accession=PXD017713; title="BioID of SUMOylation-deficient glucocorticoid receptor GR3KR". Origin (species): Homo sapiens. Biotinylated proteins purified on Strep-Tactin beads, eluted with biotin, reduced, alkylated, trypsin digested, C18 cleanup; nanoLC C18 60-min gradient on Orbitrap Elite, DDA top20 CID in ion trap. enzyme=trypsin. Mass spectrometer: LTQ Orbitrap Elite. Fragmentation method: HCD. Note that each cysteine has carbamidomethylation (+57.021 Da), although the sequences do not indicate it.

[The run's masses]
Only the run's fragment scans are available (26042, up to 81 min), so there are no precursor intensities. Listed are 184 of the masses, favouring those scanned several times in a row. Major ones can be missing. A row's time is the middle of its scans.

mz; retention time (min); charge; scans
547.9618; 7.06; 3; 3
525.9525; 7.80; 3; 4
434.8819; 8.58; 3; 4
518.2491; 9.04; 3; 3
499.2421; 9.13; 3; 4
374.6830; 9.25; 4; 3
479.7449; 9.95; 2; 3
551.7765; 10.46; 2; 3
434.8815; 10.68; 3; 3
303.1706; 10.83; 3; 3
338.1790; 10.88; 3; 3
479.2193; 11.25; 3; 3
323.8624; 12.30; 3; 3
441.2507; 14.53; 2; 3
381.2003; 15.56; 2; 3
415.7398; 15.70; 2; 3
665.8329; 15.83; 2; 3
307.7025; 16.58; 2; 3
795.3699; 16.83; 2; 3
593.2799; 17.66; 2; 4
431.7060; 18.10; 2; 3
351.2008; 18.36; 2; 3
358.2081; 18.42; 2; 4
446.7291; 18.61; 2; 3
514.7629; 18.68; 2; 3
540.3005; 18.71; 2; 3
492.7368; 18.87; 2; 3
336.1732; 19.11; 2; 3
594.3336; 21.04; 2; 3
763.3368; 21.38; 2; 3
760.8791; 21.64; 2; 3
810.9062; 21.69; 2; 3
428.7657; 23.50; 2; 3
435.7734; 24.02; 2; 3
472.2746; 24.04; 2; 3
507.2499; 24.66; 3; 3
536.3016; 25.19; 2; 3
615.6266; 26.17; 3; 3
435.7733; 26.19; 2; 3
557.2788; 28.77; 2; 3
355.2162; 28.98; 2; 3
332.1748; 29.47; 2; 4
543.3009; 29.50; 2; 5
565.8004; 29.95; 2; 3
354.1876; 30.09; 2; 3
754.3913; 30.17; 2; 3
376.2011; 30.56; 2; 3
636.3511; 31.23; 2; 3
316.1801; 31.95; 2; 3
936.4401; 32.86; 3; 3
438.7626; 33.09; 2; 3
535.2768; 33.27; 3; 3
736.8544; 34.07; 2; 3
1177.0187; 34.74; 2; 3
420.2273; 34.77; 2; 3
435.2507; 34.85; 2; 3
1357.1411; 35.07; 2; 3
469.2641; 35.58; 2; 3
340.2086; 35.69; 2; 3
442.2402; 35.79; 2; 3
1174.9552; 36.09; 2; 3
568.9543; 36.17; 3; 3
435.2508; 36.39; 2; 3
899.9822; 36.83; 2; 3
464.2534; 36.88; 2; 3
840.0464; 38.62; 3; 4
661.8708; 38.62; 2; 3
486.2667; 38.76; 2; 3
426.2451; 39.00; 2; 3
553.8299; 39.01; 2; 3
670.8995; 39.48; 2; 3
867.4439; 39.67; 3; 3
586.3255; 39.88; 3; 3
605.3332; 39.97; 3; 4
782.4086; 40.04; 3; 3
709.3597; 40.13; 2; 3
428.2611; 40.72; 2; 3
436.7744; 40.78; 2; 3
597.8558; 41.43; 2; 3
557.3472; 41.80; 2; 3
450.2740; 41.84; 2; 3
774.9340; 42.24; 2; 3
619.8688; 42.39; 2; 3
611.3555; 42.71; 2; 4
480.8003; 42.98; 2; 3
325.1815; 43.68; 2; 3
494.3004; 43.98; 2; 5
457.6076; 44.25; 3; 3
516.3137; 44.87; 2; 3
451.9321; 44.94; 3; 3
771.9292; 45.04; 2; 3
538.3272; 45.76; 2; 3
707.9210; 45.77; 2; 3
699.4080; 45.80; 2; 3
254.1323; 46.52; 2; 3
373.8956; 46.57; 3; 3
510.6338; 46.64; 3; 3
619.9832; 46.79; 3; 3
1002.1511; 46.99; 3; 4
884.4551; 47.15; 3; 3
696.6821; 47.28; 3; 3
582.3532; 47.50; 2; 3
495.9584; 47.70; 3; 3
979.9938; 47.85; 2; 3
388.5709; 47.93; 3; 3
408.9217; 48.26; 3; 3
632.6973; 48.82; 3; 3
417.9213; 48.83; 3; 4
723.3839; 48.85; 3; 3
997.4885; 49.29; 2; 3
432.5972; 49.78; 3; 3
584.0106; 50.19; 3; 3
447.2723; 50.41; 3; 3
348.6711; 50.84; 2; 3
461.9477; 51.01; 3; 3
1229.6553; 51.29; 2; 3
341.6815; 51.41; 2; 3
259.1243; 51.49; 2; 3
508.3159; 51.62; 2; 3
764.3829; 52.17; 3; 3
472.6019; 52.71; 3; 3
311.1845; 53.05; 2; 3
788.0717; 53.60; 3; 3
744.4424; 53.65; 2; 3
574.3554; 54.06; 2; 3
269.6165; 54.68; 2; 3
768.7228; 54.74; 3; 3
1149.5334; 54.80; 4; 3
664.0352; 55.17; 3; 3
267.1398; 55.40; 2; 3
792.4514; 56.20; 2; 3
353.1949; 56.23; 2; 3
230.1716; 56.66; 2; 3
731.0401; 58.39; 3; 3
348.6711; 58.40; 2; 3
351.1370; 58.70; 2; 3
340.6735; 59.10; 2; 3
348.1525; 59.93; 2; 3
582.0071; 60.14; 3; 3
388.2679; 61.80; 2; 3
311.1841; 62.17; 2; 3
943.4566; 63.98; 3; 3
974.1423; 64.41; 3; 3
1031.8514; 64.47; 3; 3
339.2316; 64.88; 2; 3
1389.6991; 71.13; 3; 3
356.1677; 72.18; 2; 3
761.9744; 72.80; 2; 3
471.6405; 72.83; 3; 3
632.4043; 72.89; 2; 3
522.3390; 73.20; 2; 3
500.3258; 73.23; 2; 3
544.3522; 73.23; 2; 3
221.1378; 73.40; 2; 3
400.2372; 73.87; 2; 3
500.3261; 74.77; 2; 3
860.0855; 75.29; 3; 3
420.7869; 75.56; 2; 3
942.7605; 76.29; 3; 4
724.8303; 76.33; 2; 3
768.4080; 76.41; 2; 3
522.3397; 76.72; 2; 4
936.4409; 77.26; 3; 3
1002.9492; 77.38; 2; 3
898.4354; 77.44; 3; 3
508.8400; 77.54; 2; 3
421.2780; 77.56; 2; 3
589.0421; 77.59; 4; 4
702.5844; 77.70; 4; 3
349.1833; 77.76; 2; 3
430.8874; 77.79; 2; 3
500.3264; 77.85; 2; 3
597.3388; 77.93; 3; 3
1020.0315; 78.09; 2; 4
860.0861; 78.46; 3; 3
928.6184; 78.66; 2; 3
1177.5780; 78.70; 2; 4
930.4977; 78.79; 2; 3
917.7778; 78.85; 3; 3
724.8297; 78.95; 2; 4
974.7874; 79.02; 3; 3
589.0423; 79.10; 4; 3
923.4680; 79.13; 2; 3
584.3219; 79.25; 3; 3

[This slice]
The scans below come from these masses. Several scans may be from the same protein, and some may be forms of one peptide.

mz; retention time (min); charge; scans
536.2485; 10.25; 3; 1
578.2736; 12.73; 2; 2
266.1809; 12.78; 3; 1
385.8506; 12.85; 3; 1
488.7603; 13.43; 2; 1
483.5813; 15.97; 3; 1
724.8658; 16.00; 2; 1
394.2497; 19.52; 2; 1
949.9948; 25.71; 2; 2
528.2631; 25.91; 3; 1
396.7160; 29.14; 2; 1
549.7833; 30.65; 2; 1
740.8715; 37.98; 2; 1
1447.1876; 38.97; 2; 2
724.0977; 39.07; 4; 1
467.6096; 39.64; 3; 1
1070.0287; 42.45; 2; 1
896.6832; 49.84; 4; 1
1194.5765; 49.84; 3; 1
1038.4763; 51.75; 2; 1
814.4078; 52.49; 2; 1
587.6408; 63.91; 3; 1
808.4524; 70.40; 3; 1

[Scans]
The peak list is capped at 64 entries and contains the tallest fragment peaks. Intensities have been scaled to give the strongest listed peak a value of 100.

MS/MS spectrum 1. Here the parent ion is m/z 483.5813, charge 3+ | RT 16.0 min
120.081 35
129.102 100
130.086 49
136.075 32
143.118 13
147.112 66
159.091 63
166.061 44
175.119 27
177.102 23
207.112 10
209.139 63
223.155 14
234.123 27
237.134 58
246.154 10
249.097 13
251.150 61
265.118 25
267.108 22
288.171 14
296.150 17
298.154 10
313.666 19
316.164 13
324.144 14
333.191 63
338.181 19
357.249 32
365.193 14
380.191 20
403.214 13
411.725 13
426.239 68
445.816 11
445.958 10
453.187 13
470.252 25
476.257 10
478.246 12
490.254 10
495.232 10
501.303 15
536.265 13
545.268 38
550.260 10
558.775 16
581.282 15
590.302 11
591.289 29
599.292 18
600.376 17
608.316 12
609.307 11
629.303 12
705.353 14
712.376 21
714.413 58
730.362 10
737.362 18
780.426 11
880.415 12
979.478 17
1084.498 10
Rank 1: HVKDEQIEHWK
Match probability: 0.99
Could also be: -
Source protein: Lysine-specific histone demethylase 1A (KDM1A, O60341)
Peaks accounted for: y1 = 147.112, y2 = 333.191, y3 = 470.252, y4 = 599.292, y5 = 712.376, y8 = 1084.498, b2 = 237.134, b5 = 609.307, b6 = 737.362, b8 = 979.478, b8++ = 490.254, b9++ = 558.775, y1-H2O = 129.102, y1-NH3 = 130.086, y2-NH3 = 316.164, y4-H2O = 581.282, b5-H2O = 591.289, b5-H2O++ = 296.150, b9-NH3++ = 550.260, a2 = 209.139, int IEH = 380.191, int EHW = 453.187, W immonium = 159.091

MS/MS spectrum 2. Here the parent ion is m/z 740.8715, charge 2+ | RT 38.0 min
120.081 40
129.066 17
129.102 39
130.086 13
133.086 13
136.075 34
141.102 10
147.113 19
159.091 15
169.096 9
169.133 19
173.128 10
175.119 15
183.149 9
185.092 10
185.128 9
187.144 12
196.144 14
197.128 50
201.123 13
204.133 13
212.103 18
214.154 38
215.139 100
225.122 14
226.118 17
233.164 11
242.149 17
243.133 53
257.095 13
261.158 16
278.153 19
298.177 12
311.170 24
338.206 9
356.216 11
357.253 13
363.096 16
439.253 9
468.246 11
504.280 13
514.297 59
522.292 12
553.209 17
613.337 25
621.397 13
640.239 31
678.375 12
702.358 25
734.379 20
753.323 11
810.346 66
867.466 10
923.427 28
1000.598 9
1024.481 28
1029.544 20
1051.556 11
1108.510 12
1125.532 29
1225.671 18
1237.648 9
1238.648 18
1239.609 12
Rank 1: EILTTLGLSCDMK
Match probability: 0.99
Could also be: -
Source protein: Biotin--protein ligase (HLCS, P50747)
Peaks accounted for: y1 = 147.113, y2 = 278.153, y4 = 553.209, y5 = 640.239, y6 = 753.323, y7 = 810.346, y8 = 923.427, y9 = 1024.481, y10 = 1125.532, b2 = 243.133, b3 = 356.216, y1-H2O = 129.102, y1-NH3 = 130.086, y10-NH3 = 1108.510, b2-H2O = 225.122, b3-H2O = 338.206, b4-H2O = 439.253, a2 = 215.139, int SCD = 363.096

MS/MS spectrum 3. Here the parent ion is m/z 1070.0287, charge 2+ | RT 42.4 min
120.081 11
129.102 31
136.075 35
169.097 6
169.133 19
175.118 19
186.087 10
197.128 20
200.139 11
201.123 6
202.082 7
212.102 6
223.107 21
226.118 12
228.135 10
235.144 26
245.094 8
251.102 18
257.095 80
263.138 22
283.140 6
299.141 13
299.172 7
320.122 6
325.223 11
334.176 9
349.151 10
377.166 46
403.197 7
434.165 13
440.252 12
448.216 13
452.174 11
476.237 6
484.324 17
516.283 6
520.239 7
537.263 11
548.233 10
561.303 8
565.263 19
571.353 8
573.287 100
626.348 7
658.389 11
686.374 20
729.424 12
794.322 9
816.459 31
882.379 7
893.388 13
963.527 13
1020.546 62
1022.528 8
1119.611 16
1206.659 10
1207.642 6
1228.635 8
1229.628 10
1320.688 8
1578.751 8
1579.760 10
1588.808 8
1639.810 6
Rank 1: VYANIGEDTYDIVIPVKDD
Match probability: 0.90
Could also be: -
Source protein: Transcriptional regulator Kaiso (ZBTB33, Q86T24)
Peaks accounted for: y3 = 377.166, y4 = 476.237, y5 = 573.287, y6 = 686.374, y14 = 1578.751, b2 = 263.138, b3 = 334.176, b4 = 448.216, b5 = 561.303, a2 = 235.144, int ANI = 299.172, int PVK = 325.223, int YAN = 349.151, int PVKD = 440.252, Y immonium = 136.075, y14 13C = 1579.760

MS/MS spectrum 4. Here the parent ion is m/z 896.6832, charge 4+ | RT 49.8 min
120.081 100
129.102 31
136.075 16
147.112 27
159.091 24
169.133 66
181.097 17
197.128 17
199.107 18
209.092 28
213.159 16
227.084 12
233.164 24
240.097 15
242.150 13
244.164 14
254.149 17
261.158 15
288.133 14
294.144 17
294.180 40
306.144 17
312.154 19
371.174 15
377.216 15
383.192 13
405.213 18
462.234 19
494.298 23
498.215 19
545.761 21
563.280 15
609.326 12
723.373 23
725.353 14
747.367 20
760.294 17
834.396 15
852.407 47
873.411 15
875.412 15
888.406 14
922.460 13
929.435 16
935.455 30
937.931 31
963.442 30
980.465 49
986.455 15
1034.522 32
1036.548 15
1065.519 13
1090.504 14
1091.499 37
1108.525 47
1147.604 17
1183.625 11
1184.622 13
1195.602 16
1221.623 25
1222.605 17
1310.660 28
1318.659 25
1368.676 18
Rank 1: EPPVGTTTSTQNKPMTWEDIFIQQENDSIFK as its M+2 isotope
Match probability: 0.80
Could also be: EPPVGTTTSTQN[Deamidated]KPMTWEDIFIQQENDSIFK as its M+1 isotope 0.05
Source protein: Transcriptional regulator Kaiso (ZBTB33, Q86T24)
Fragments explained for the first candidate: y1 = 147.112, y2 = 294.180, y4 = 494.298, y5 = 609.326, y6 = 723.373, y7 = 852.407, y8 = 980.465, y9 = 1108.525, y11 = 1368.676, y1-H2O = 129.102, y7-H2O = 834.396, y8-NH3 = 963.442, y9-H2O = 1090.504, y9-NH3 = 1091.499, y9-H2O++ = 545.761, b2-H2O = 209.092, b3-H2O = 306.144, b4-H2O = 405.213, b5-H2O = 462.234, b6-H2O = 563.280, a2 = 199.107, int PV-CO = 169.133, int PV = 197.128, int IF-CO = 233.164, int IQ = 242.150, int PVG = 254.149, int IF = 261.158, int TW = 288.133, int PMTWED = 760.294, F immonium = 120.081, W immonium = 159.091

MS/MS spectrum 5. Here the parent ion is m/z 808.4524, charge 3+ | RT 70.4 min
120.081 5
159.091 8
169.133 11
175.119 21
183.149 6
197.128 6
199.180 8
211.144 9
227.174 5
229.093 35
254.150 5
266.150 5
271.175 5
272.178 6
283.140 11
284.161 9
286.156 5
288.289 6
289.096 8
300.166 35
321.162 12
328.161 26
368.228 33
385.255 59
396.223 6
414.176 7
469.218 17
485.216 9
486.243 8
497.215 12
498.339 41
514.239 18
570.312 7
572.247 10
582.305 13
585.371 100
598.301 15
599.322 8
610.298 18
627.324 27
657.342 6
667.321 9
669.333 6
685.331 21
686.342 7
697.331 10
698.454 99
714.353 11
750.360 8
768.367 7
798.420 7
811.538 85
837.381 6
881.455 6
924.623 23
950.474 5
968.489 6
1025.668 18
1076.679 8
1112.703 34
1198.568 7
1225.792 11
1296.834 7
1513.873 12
Rank 1: GGNVWLSPVGCALSTLLISIPLR
Match probability: 0.99
Could also be: -
Source protein: Biotin--protein ligase (HLCS, P50747)
Peaks accounted for: y1 = 175.119, y3 = 385.255, y4 = 498.339, y5 = 585.371, y6 = 698.454, y7 = 811.538, y8 = 924.623, y9 = 1025.668, y10 = 1112.703, y11 = 1225.792, y14 = 1513.873, b3 = 229.093, b4 = 328.161, b5 = 514.239, b6 = 627.324, b7 = 714.353, b12 = 1198.568, y2-NH3 = 271.175, y3-NH3 = 368.228, b5-NH3 = 497.215, b6-NH3 = 610.298, b7-NH3 = 697.331, b10-NH3 = 950.474, a4 = 300.166, a5 = 486.243, int PV-CO = 169.133, int IP-CO = 183.149, int PV = 197.128, int LL-CO = 199.180, int IP = 211.144, int LL = 227.174, int PVG = 254.150, int SPV-H2O = 266.150, int SPV = 284.161, int VW = 286.156, int GCA = 289.096, int PVGCA = 485.216, int PVGCAL = 598.301, W immonium = 159.091

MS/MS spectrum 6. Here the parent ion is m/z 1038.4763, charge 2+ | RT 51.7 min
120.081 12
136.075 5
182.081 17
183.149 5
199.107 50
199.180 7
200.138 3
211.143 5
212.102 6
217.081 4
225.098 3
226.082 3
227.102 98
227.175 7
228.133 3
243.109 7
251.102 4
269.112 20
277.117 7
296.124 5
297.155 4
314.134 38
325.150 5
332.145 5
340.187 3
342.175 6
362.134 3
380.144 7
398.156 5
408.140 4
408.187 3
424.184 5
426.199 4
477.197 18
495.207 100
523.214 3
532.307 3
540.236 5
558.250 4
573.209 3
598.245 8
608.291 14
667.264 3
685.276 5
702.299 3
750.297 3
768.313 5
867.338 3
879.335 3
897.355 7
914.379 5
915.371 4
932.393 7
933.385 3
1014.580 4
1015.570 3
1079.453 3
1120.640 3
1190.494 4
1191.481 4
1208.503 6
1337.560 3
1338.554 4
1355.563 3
Rank 1: QNVTDGSTEFEFIIPESY
Match probability: 0.99
Could also be: -
Source protein: Transcriptional regulator Kaiso (ZBTB33, Q86T24)
Peaks accounted for: y1 = 182.081, y2 = 269.112, y3 = 398.156, y4 = 495.207, y5 = 608.291, b2 = 243.109, b3 = 342.175, b5 = 558.250, b7 = 702.299, b9 = 932.393, b10 = 1079.453, b11 = 1208.503, b12 = 1355.563, y2-H2O = 251.102, y3-H2O = 380.144, y4-H2O = 477.197, b2-H2O = 225.098, b2-NH3 = 226.082, b3-NH3 = 325.150, b4-NH3 = 426.199, b5-H2O = 540.236, b6-NH3 = 598.245, b7-NH3 = 685.276, b9-H2O = 914.379, b9-NH3 = 915.371, b11-H2O = 1190.494, b11-NH3 = 1191.481, b12-H2O = 1337.560, b12-NH3 = 1338.554, int IP-CO = 183.149, int PE-CO = 199.107, int II-CO = 199.180, int IP = 211.143, int TD = 217.081, int PE = 227.102, int II = 227.175, int EF = 277.117, int PES-H2O = 296.124, int PES = 314.134, int IPE = 340.187, int FEF = 424.184, F immonium = 120.081, Y immonium = 136.075

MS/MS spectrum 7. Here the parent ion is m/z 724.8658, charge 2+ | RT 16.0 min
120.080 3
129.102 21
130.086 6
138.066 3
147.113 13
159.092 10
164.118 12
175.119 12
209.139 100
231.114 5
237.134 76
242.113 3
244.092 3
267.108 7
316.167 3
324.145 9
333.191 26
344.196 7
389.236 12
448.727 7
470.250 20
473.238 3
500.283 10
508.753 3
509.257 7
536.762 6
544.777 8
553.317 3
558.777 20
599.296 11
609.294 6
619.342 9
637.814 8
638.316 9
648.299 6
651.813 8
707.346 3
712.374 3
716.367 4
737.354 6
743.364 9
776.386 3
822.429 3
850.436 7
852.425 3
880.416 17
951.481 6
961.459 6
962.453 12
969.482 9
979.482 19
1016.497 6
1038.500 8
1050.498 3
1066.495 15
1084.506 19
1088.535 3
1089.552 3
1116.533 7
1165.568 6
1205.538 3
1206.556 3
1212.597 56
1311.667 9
The same neutral mass as scan 1, in a different charge state and at about the same time. The peaks in common include scan 1's b8, b9++, y1, y2, y3, y4, y5 and y8.
Rank 1: HVKDEQIEHWK
Match probability: 0.99
Could also be: -
Source protein: Lysine-specific histone demethylase 1A (KDM1A, O60341)
Peaks accounted for: y1 = 147.113, y2 = 333.191, y3 = 470.250, y4 = 599.296, y5 = 712.374, y7 = 969.482, y8 = 1084.506, y9 = 1212.597, y10 = 1311.667, b2 = 237.134, b5 = 609.294, b6 = 737.354, b7 = 850.436, b8 = 979.482, b9 = 1116.533, b9++ = 558.777, b10++ = 651.813, y1-H2O = 129.102, y1-NH3 = 130.086, y2-NH3 = 316.167, y6-H2O = 822.429, y8-H2O = 1066.495, b8-H2O = 961.459, b8-NH3 = 962.453, a2 = 209.139, a8 = 951.481, int EH = 267.108, int HW = 324.145, W immonium = 159.092

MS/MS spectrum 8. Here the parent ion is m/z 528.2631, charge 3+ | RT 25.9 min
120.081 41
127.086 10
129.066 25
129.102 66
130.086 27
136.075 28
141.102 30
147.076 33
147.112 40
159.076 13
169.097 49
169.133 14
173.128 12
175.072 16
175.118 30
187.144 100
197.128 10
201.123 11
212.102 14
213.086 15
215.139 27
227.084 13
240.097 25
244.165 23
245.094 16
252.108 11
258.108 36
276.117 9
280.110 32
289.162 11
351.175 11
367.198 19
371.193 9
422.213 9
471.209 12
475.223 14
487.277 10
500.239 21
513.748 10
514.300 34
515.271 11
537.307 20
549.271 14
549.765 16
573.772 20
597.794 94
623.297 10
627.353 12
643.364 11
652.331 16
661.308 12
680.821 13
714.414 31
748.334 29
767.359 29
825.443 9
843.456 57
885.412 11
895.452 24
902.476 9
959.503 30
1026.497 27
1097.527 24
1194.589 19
Rank 1: SSTIPAMKDDGIGYK
Match probability: 0.99
Could also be: -
Source protein: Transcriptional regulator Kaiso (ZBTB33, Q86T24)
Peaks accounted for: y1 = 147.112, y3 = 367.198, y5 = 537.307, y6 = 652.331, y7 = 767.359, y8 = 895.452, y9 = 1026.497, y9++ = 513.748, y10 = 1097.527, y10++ = 549.271, y11 = 1194.589, y11++ = 597.794, b2 = 175.072, b3 = 276.117, y1-H2O = 129.102, y1-NH3 = 130.086, b3-H2O = 258.108, b4-H2O = 371.193, a2 = 147.076, Y immonium = 136.075

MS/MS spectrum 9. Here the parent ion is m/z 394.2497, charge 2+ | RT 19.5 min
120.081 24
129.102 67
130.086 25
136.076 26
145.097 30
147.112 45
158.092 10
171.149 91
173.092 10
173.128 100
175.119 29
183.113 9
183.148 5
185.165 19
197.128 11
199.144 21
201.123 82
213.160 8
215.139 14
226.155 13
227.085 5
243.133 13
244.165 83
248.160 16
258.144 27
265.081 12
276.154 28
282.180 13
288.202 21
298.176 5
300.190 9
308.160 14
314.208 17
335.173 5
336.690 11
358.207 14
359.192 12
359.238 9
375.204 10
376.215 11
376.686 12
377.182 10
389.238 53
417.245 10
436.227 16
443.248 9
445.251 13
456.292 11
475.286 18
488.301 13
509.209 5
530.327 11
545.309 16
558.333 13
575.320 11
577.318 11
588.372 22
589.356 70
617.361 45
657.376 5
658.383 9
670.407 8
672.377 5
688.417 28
Rank 1: VVTVLEK
Match probability: 0.99
Could also be: -
Source protein: Biotin--protein ligase (HLCS, P50747)
Peaks accounted for: y1 = 147.112, y2 = 276.154, y3 = 389.238, y4 = 488.301, y5 = 589.356, y6 = 688.417, b2 = 199.144, b3 = 300.190, y1-H2O = 129.102, y1-NH3 = 130.086, y2-H2O = 258.144, y6-H2O = 670.407, b3-H2O = 282.180, a2 = 171.149, int TVL = 314.208, int TVLE = 443.248

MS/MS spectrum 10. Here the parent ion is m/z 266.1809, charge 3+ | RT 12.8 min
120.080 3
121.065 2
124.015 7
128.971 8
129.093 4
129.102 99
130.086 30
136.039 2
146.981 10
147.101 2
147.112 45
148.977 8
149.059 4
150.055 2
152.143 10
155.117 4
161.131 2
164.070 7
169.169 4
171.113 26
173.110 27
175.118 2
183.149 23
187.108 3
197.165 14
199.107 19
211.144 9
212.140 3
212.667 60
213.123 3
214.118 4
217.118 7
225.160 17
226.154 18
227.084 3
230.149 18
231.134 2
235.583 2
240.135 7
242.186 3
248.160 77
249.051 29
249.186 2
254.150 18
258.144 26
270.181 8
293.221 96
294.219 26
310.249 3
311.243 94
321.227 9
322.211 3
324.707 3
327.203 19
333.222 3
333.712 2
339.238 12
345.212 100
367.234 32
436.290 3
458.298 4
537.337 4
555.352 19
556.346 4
Rank 1: IKPLPTK
Match probability: 0.98
Could also be: -
Source protein: Lysine-specific histone demethylase 1A (KDM1A, O60341) (or a close relative)
Peaks accounted for: y1 = 147.112, y2 = 248.160, y3 = 345.212, y3++ = 173.110, y4 = 458.298, y5 = 555.352, b2 = 242.186, b3 = 339.238, y1-H2O = 129.102, y1-NH3 = 130.086, y2-H2O = 230.149, y2-NH3 = 231.134, y3-H2O = 327.203, y5-H2O = 537.337, y6-H2O++ = 333.222, y6-NH3++ = 333.712, b2-NH3 = 225.160, b3-H2O = 321.227, b3-NH3 = 322.211, a3 = 311.243, int PT-CO = 171.113, int PL-CO = 183.149, int PT = 199.107, int PL = 211.144, int KP = 226.154, int KPLP = 436.290

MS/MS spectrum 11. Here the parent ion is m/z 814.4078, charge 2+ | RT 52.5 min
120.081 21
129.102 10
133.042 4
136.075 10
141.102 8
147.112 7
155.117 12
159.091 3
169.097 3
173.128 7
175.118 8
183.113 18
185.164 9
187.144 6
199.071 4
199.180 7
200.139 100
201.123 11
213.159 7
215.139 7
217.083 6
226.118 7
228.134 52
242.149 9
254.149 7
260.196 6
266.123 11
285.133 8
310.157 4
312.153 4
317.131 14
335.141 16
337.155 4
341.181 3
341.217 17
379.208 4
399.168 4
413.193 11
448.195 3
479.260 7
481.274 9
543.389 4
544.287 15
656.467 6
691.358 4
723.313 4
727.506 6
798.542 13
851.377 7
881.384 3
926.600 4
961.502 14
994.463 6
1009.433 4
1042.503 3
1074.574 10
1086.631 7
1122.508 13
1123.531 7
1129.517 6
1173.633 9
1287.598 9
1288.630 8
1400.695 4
Rank 1: NILSASSTYFHQLF
Match probability: 0.80
Could also be: -
Source protein: Transcriptional regulator Kaiso (ZBTB33, Q86T24), if the peptide is right
Peaks accounted for: y4 = 544.287, y5 = 691.358, y8 = 1042.503, y9 = 1129.517, y11 = 1287.598, y12 = 1400.695, b2 = 228.134, b3 = 341.217, b5-H2O = 481.274, a2 = 200.139, int HQL = 379.208, int FHQ = 413.193, int YFH = 448.195, F immonium = 120.081, Y immonium = 136.075

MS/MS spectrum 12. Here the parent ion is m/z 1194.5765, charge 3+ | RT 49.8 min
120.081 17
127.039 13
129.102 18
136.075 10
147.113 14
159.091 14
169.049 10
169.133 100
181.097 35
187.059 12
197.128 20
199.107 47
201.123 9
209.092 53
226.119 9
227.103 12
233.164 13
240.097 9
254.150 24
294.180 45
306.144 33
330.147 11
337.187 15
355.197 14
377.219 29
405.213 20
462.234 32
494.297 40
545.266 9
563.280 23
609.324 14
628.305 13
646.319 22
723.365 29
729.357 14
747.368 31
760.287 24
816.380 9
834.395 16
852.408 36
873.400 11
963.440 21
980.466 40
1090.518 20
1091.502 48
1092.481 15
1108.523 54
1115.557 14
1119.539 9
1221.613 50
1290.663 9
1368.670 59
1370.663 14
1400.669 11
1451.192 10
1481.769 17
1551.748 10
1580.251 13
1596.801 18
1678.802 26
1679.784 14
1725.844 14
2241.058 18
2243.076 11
Rank 1: EPPVGTTTSTQNKPMTWEDIFIQQENDSIFK
Match probability: 0.99
Could also be: -
Source protein: Transcriptional regulator Kaiso (ZBTB33, Q86T24)
Peaks accounted for: y1 = 147.113, y2 = 294.180, y4 = 494.297, y5 = 609.324, y6 = 723.365, y7 = 852.408, y8 = 980.466, y9 = 1108.523, y10 = 1221.613, y11 = 1368.670, y12 = 1481.769, y13 = 1596.801, y14 = 1725.844, y18 = 2241.058, y26++ = 1551.748, y27++ = 1580.251, b2 = 227.103, y1-H2O = 129.102, y7-H2O = 834.395, y8-NH3 = 963.440, y9-H2O = 1090.518, y9-NH3 = 1091.502, b2-H2O = 209.092, b3-H2O = 306.144, b4-H2O = 405.213, b5-H2O = 462.234, b6-H2O = 563.280, a2 = 199.107, int PV-CO = 169.133, int PV = 197.128, int SI = 201.123, int PVG = 254.150, int PMT = 330.147, int PVGT = 355.197, F immonium = 120.081, W immonium = 159.091

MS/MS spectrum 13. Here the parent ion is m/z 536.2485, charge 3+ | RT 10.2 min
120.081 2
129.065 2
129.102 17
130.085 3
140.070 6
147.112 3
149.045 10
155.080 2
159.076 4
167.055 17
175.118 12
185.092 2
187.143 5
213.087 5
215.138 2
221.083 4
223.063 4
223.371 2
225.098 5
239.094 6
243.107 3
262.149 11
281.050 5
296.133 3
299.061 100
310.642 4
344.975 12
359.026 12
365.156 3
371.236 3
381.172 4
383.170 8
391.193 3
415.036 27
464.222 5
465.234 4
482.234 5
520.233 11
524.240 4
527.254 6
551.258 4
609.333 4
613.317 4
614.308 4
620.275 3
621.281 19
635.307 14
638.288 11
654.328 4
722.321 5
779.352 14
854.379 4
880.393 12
Rank 1: HSASVSSATGTTEESR
Match probability: 0.99
Could also be: -
Source protein: DNA-binding protein RFX7 (RFX7, Q2KHR2)
Peaks accounted for: y1 = 175.118, y2 = 262.149, y3 = 391.193, y4 = 520.233, y5 = 621.281, y6 = 722.321, y7 = 779.352, y8 = 880.393, b2 = 225.098, b3 = 296.133, b4 = 383.170, b5 = 482.234, y7-H2O++ = 381.172, b4-H2O = 365.156, b5-H2O = 464.222, b6-H2O = 551.258, b7-H2O = 638.288

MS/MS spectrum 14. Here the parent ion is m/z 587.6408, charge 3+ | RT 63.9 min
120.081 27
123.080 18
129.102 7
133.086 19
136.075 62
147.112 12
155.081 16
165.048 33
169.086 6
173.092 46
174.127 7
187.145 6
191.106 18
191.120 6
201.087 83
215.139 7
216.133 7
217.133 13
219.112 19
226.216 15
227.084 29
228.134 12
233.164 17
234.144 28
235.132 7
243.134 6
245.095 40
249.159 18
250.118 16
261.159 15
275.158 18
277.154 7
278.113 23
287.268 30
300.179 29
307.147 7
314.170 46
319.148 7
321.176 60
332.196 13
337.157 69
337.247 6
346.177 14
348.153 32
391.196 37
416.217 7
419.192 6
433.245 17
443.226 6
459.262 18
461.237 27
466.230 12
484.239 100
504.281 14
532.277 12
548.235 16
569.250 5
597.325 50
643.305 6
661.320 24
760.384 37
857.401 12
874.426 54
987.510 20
Rank 1: AEIFAEILNYIYSSK
Match probability: 0.99
Could also be: -
Source protein: Transcriptional regulator Kaiso (ZBTB33, Q86T24)
Peaks accounted for: y1 = 147.112, y2 = 234.144, y3 = 321.176, y4 = 484.239, y5 = 597.325, y6 = 760.384, y7 = 874.426, y8 = 987.510, b2 = 201.087, b3 = 314.170, b4 = 461.237, b5 = 532.277, b6 = 661.320, y1-H2O = 129.102, y2-H2O = 216.133, y4-H2O = 466.230, y7-NH3 = 857.401, b4-H2O = 443.226, b6-H2O = 643.305, a2 = 173.092, a4 = 433.245, a5 = 504.281, int EI-CO = 215.139, int FA = 219.112, int LN = 228.134, int IF-CO = 233.164, int EI = 243.134, int YI-CO = 249.159, int NY-CO = 250.118, int IF = 261.159, int YI = 277.154, int NY = 278.113, int IFA = 332.196, int FAE = 348.153, int LNY = 391.196, F immonium = 120.081, Y immonium = 136.075

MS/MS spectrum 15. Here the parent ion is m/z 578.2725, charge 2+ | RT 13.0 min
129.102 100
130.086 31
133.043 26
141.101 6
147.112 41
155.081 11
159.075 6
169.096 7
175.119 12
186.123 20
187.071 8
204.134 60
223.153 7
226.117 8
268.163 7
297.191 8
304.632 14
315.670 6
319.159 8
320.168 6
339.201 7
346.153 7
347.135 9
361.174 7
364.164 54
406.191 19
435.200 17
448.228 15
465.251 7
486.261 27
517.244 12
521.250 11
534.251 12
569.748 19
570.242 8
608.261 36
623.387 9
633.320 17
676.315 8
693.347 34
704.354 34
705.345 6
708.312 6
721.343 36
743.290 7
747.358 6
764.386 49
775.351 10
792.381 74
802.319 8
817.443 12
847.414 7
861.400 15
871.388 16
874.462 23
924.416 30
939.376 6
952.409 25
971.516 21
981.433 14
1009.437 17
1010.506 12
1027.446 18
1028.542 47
Rank 1: RYQCLACGK
Match probability: 0.99
Could also be: -
Source protein: Transcriptional regulator Kaiso (ZBTB33, Q86T24)
Peaks accounted for: y1 = 147.112, y2 = 204.134, y3 = 364.164, y4 = 435.200, y6 = 708.312, b2 = 320.168, b3 = 448.228, b4 = 608.261, b4++ = 304.632, b5 = 721.343, b5++ = 361.174, b6 = 792.381, b7 = 952.409, b8 = 1009.437, y1-H2O = 129.102, y1-NH3 = 130.086, y3-NH3 = 347.135, y6-NH3++ = 346.153, b6-NH3 = 775.351, a5 = 693.347, a6 = 764.386, a7 = 924.416, a8 = 981.433, C(cam) immonium = 133.043
Looks chimeric with: KGPGLAVQSGDK, 2+, precursor 578.82. Ions: b2 = 186.123, y3 = 319.159, y4 = 406.191, y5 = 534.251, b7 = 623.387, y6 = 633.320, y7 = 704.354, y8 = 817.443, y9 = 874.462, y10 = 971.516

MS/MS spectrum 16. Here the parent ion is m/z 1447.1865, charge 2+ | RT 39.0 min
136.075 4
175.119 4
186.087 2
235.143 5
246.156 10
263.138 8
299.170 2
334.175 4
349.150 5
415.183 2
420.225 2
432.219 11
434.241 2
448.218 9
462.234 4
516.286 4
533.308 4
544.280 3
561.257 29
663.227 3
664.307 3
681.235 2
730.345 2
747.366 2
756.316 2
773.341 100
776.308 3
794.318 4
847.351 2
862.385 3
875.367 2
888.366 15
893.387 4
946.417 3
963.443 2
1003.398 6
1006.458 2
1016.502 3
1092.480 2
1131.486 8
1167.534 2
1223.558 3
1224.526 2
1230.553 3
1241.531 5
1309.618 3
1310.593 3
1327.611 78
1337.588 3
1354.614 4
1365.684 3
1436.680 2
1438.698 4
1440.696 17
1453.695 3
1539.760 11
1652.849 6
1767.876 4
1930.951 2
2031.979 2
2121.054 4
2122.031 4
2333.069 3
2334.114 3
Against scan 3, the neutral mass is about 754.32 Da heavier. The peaks in common include scan 3's b2, b3 and b4. Moved by the same mass: that scan's y3 to 1131.486 (y10 here), y4 to 1230.553 (y11 here), y5 to 1327.611 (y12 here), y6 to 1440.696 (y13 here), y14 to 2333.069 (y21 here).
Rank 1: VYANIGEDTYDIVIPVKDDPDEGEAR
Match probability: 0.99
Could also be: -
Source protein: Transcriptional regulator Kaiso (ZBTB33, Q86T24)
Peaks accounted for: y1 = 175.119, y2 = 246.156, y4 = 432.219, y5 = 561.257, y7 = 773.341, y8 = 888.366, y9 = 1003.398, y10 = 1131.486, y11 = 1230.553, y12 = 1327.611, y13 = 1440.696, y14 = 1539.760, y15 = 1652.849, y16 = 1767.876, y17 = 1930.951, y18 = 2031.979, y18++ = 1016.502, y21 = 2333.069, b2 = 263.138, b3 = 334.175, b4 = 448.218, b7 = 747.366, b8 = 862.385, b9 = 963.443, b11 = 1241.531, b12 = 1354.614, b13 = 1453.695, b19 = 2121.054, y7-NH3 = 756.316, y12-NH3 = 1310.593, b5-NH3 = 544.280, b7-NH3 = 730.345, b9-NH3 = 946.417, b12-NH3 = 1337.588, a2 = 235.143, a4 = 420.225, int AN = 186.087, int ANI = 299.170, int YAN = 349.150, int IGED = 415.183, int YANI = 462.234, Y immonium = 136.075

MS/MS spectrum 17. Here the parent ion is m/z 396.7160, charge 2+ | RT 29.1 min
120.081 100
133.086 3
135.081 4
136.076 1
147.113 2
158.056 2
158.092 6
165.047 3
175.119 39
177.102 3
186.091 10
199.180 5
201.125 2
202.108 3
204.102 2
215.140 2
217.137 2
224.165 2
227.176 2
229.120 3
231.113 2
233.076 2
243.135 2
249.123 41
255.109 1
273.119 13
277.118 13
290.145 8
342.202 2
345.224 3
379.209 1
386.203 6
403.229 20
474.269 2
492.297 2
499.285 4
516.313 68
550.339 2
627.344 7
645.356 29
Rank 1: FEIGQAK
Match probability: 0.75
Could also be: -
Source protein: Transketolase-like protein 1 (TKTL1, P51854) (or a close relative), if the peptide is right
Peaks accounted for: y1 = 147.113, y4 = 403.229, y5 = 516.313, y6 = 645.356, b2 = 277.118, y2-NH3 = 201.125, y4-NH3 = 386.203, y5-NH3 = 499.285, y6-H2O = 627.344, a2 = 249.123, int EI-CO = 215.140, int EI = 243.135, F immonium = 120.081

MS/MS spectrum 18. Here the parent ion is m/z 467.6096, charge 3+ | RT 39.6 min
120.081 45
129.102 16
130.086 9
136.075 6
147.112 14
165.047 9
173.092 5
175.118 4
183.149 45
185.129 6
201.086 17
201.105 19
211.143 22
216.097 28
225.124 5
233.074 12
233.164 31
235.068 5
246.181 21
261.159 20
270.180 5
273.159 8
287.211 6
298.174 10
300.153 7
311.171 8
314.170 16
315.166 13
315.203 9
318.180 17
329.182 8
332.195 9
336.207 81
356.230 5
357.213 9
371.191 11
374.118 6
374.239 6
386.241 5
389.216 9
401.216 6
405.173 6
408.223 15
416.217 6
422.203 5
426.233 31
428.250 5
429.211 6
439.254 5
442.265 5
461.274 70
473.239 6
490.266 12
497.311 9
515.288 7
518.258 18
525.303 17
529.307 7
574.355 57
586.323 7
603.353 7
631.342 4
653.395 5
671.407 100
Rank 1: FIAELGVPLSQVK
Match probability: 0.99
Could also be: -
Source protein: Transcriptional regulator Kaiso (ZBTB33, Q86T24)
Peaks accounted for: y1 = 147.112, y2 = 246.181, y3 = 374.239, y4 = 461.274, y5 = 574.355, y6 = 671.407, y6++ = 336.207, b2 = 261.159, b3 = 332.195, b6 = 631.342, y1-H2O = 129.102, y1-NH3 = 130.086, y3-H2O = 356.230, y3-NH3 = 357.213, y6-H2O = 653.395, a2 = 233.164, a6 = 603.353, int AE-CO = 173.092, int PL-CO = 183.149, int IA = 185.129, int AE = 201.086, int PL = 211.143, int SQ = 216.097, int LGV = 270.180, int PLS = 298.174, int ELG = 300.153, int LSQ-H2O = 311.171, int IAE = 314.170, int SQV = 315.166, int LSQ = 329.182, int AELG = 371.191, int PLSQ = 426.233, int LSQV = 428.250, int PLSQV = 525.303, F immonium = 120.081

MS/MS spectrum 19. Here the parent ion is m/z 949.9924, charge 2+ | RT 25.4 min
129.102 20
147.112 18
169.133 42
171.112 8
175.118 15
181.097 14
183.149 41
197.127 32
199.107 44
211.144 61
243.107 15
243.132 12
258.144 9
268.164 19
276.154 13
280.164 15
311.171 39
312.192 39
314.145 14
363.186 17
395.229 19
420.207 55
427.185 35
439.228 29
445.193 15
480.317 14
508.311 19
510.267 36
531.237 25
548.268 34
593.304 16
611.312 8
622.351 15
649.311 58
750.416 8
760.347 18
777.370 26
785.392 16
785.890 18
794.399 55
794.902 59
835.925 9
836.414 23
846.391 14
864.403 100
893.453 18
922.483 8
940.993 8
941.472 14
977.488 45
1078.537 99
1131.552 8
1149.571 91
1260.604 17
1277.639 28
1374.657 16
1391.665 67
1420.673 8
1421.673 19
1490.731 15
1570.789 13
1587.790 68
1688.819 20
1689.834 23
Rank 1: LPTPVNQATLSQTQGSEK
Match probability: 0.99
Could also be: -
Source protein: Transcriptional regulator Kaiso (ZBTB33, Q86T24)
Peaks accounted for: y1 = 147.112, y2 = 276.154, y3 = 363.186, y4 = 420.207, y5 = 548.268, y6 = 649.311, y7 = 777.370, y8 = 864.403, y9 = 977.488, y10 = 1078.537, y11 = 1149.571, y12 = 1277.639, y13 = 1391.665, y14 = 1490.731, y15 = 1587.790, y15++ = 794.399, y16 = 1688.819, y17++ = 893.453, b2 = 211.144, b3 = 312.192, b5 = 508.311, b6 = 622.351, b7 = 750.416, b9 = 922.483, y1-H2O = 129.102, y2-H2O = 258.144, y5-NH3 = 531.237, y7-NH3 = 760.347, y8-H2O = 846.391, y11-H2O = 1131.552, y12-NH3 = 1260.604, y13-NH3 = 1374.657, y15-NH3 = 1570.789, y15-H2O++ = 785.392, y15-NH3++ = 785.890, y16-H2O++ = 835.925, y16-NH3++ = 836.414, a2 = 183.149, a5 = 480.317, parent-H2O++ = 940.993, parent-NH3++ = 941.472, int PV-CO = 169.133, int PT-CO = 171.112, int PT-H2O = 181.097, int PV = 197.127, int PT = 199.107, int NQ = 243.107, int PVN = 311.171, int NQA = 314.145, int PTPV = 395.229, int PVNQ = 439.228, int PVNQA = 510.267, int PVNQAT = 611.312, y15++ 13C = 794.902, y16 13C = 1689.834

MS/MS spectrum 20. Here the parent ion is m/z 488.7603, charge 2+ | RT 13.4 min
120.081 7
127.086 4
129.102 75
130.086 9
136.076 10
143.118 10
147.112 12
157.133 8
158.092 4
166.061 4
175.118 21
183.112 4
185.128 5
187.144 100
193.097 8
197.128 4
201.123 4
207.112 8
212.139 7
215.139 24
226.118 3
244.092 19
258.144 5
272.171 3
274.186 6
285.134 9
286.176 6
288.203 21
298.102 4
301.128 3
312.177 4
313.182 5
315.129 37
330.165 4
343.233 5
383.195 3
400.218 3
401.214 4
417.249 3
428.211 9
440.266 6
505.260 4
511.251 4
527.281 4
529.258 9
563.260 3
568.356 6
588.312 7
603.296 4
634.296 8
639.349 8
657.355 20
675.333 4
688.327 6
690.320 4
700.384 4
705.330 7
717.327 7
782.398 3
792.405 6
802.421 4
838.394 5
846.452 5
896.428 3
Rank 1: KATEEELR as its M+1 isotope
Match probability: 0.60
Could also be: -
Source protein: Adenylate kinase 9 (AK9, Q5TCS8), if the peptide is right
Peaks accounted for: y1 = 175.118, y2 = 288.203, y3 = 417.249, y5 = 675.333, b6 = 688.327, y1-NH3 = 158.092, y3-NH3 = 400.218, y4-NH3 = 529.258, b2-NH3 = 183.112

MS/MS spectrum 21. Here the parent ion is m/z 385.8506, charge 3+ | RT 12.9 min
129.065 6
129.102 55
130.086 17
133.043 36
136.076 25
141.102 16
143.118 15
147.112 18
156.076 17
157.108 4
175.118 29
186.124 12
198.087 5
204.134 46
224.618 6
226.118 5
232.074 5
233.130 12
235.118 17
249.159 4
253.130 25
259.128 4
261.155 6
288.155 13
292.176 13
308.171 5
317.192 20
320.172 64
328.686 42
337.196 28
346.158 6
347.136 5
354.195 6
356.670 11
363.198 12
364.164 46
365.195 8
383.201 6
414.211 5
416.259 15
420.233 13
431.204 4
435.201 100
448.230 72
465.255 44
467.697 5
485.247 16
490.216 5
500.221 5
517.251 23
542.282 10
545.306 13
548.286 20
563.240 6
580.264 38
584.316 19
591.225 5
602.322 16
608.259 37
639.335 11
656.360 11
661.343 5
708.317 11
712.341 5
Same neutral mass as scan 15, at another charge and at about the same time. The peaks in common include scan 15's b2, b3, b4, y1, y2, y3, y4 and y6.
Rank 1: RYQCLACGK
Match probability: 0.99
Could also be: -
Source protein: Transcriptional regulator Kaiso (ZBTB33, Q86T24)
Peaks accounted for: y1 = 147.112, y2 = 204.134, y3 = 364.164, y4 = 435.201, y5 = 548.286, y6 = 708.317, y8++ = 500.221, b2 = 320.172, b3 = 448.230, b3++ = 224.618, b4 = 608.259, y1-H2O = 129.102, y1-NH3 = 130.086, y2-H2O = 186.124, y3-NH3 = 347.136, b3-NH3 = 431.204, a2 = 292.176, a3 = 420.233, a4 = 580.264, int AC = 232.074, C(cam) immonium = 133.043, Y immonium = 136.076

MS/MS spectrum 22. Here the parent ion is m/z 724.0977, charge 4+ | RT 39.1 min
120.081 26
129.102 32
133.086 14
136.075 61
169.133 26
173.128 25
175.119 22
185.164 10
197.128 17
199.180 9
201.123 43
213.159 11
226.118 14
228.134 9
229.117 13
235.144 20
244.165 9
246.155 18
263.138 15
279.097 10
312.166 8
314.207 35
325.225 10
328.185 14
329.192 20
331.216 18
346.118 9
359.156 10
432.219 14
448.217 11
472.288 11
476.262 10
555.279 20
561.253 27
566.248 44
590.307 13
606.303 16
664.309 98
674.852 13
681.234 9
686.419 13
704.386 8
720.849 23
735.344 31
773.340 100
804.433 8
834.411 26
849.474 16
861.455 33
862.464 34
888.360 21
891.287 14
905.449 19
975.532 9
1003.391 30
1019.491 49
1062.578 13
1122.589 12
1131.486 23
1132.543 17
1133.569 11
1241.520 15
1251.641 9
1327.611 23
Same neutral mass as scan 16, at another charge and at about the same time. Recurring here: that scan's y1, y2, y4, y7, y8, y9, y10 and y12.
Rank 1: VYANIGEDTYDIVIPVKDDPDEGEAR
Match probability: 0.99
Could also be: -
Source protein: Transcriptional regulator Kaiso (ZBTB33, Q86T24)
Peaks accounted for: y1 = 175.119, y2 = 246.155, y4 = 432.219, y7 = 773.340, y8 = 888.360, y9 = 1003.391, y10 = 1131.486, y10++ = 566.248, y12 = 1327.611, y12++ = 664.309, y13++ = 720.849, b2 = 263.138, b4 = 448.217, b11 = 1241.520, a2 = 235.144, int PV-CO = 169.133, int IV-CO = 185.164, int PV = 197.128, int DI-CO = 201.123, int IV = 213.159, int NI = 228.134, int DI = 229.117, int YD = 279.097, int PVK = 325.225, int DIV = 328.185, int KDD = 359.156, int PVKDD = 555.279, Y immonium = 136.075

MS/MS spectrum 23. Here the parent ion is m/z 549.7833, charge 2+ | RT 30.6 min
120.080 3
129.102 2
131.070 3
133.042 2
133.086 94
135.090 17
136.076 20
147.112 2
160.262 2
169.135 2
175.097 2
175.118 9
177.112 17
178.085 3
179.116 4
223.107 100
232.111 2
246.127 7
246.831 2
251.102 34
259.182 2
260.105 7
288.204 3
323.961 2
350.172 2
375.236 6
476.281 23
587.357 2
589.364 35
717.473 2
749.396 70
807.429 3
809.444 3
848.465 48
Rank 1: SYVCLTSLR
Match probability: 0.99
Could also be: -
Source protein: Transcriptional regulator Kaiso (ZBTB33, Q86T24)
Peaks accounted for: y1 = 175.118, y2 = 288.204, y3 = 375.236, y4 = 476.281, y5 = 589.364, y6 = 749.396, y7 = 848.465, b2 = 251.102, b3 = 350.172, a2 = 223.107, int VC-CO = 232.111, int VC = 260.105, C(cam) immonium = 133.042, Y immonium = 136.076

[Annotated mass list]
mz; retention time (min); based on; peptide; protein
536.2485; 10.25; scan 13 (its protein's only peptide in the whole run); HSASVSSATGTTEESR; RFX7 (rests on one peptide)
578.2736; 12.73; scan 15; RYQCLACGK; ZBTB33
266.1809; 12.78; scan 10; IKPLPTK; KDM1A (or a close relative)
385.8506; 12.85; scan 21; RYQCLACGK; ZBTB33
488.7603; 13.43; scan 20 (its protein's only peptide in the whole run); KATEEELR as its M+1 isotope (uncertain); AK9, if the peptide is right (rests on one peptide)
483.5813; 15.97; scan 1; HVKDEQIEHWK; KDM1A
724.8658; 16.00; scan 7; HVKDEQIEHWK; KDM1A
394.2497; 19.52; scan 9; VVTVLEK; HLCS
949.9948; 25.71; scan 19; LPTPVNQATLSQTQGSEK; ZBTB33
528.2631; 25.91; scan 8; SSTIPAMKDDGIGYK; ZBTB33
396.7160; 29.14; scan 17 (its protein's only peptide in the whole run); FEIGQAK (uncertain); TKTL1 (or a close relative), if the peptide is right (rests on one peptide)
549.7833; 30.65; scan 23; SYVCLTSLR; ZBTB33
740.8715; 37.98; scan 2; EILTTLGLSCDMK; HLCS
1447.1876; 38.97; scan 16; VYANIGEDTYDIVIPVKDDPDEGEAR; ZBTB33
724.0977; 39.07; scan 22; VYANIGEDTYDIVIPVKDDPDEGEAR; ZBTB33
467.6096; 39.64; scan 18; FIAELGVPLSQVK; ZBTB33
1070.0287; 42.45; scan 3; VYANIGEDTYDIVIPVKDD; ZBTB33
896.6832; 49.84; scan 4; EPPVGTTTSTQNKPMTWEDIFIQQENDSIFK as its M+2 isotope (uncertain); ZBTB33
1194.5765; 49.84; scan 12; EPPVGTTTSTQNKPMTWEDIFIQQENDSIFK; ZBTB33
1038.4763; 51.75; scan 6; QNVTDGSTEFEFIIPESY; ZBTB33
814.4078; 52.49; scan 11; NILSASSTYFHQLF (uncertain); ZBTB33, if the peptide is right
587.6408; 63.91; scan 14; AEIFAEILNYIYSSK; ZBTB33
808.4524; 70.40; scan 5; GGNVWLSPVGCALSTLLISIPLR; HLCS

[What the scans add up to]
- Scans 1, 7 and 10: 2 peptides of Lysine-specific histone demethylase 1A (KDM1A, O60341). These scans cover residues 270-276 and 422-432 of its 852 residues. 1 of the peptides could also come from a close relative.
- Scans 2, 5 and 9: 3 peptides of Biotin--protein ligase (HLCS, P50747). These scans cover residues 366-378, 509-531 and 640-646 of its 726 residues.
- Scans 3, 4, 6, 8, 12, 14, 15, 16, 18, 19, 21, 22 and 23: 10 peptides of Transcriptional regulator Kaiso (ZBTB33, Q86T24). These scans cover residues 75-89, 112-124, 249-266, 433-458, 502-510, 549-557, 604-618 and 624-672 of its 672 residues. Scan 11 may belong here too.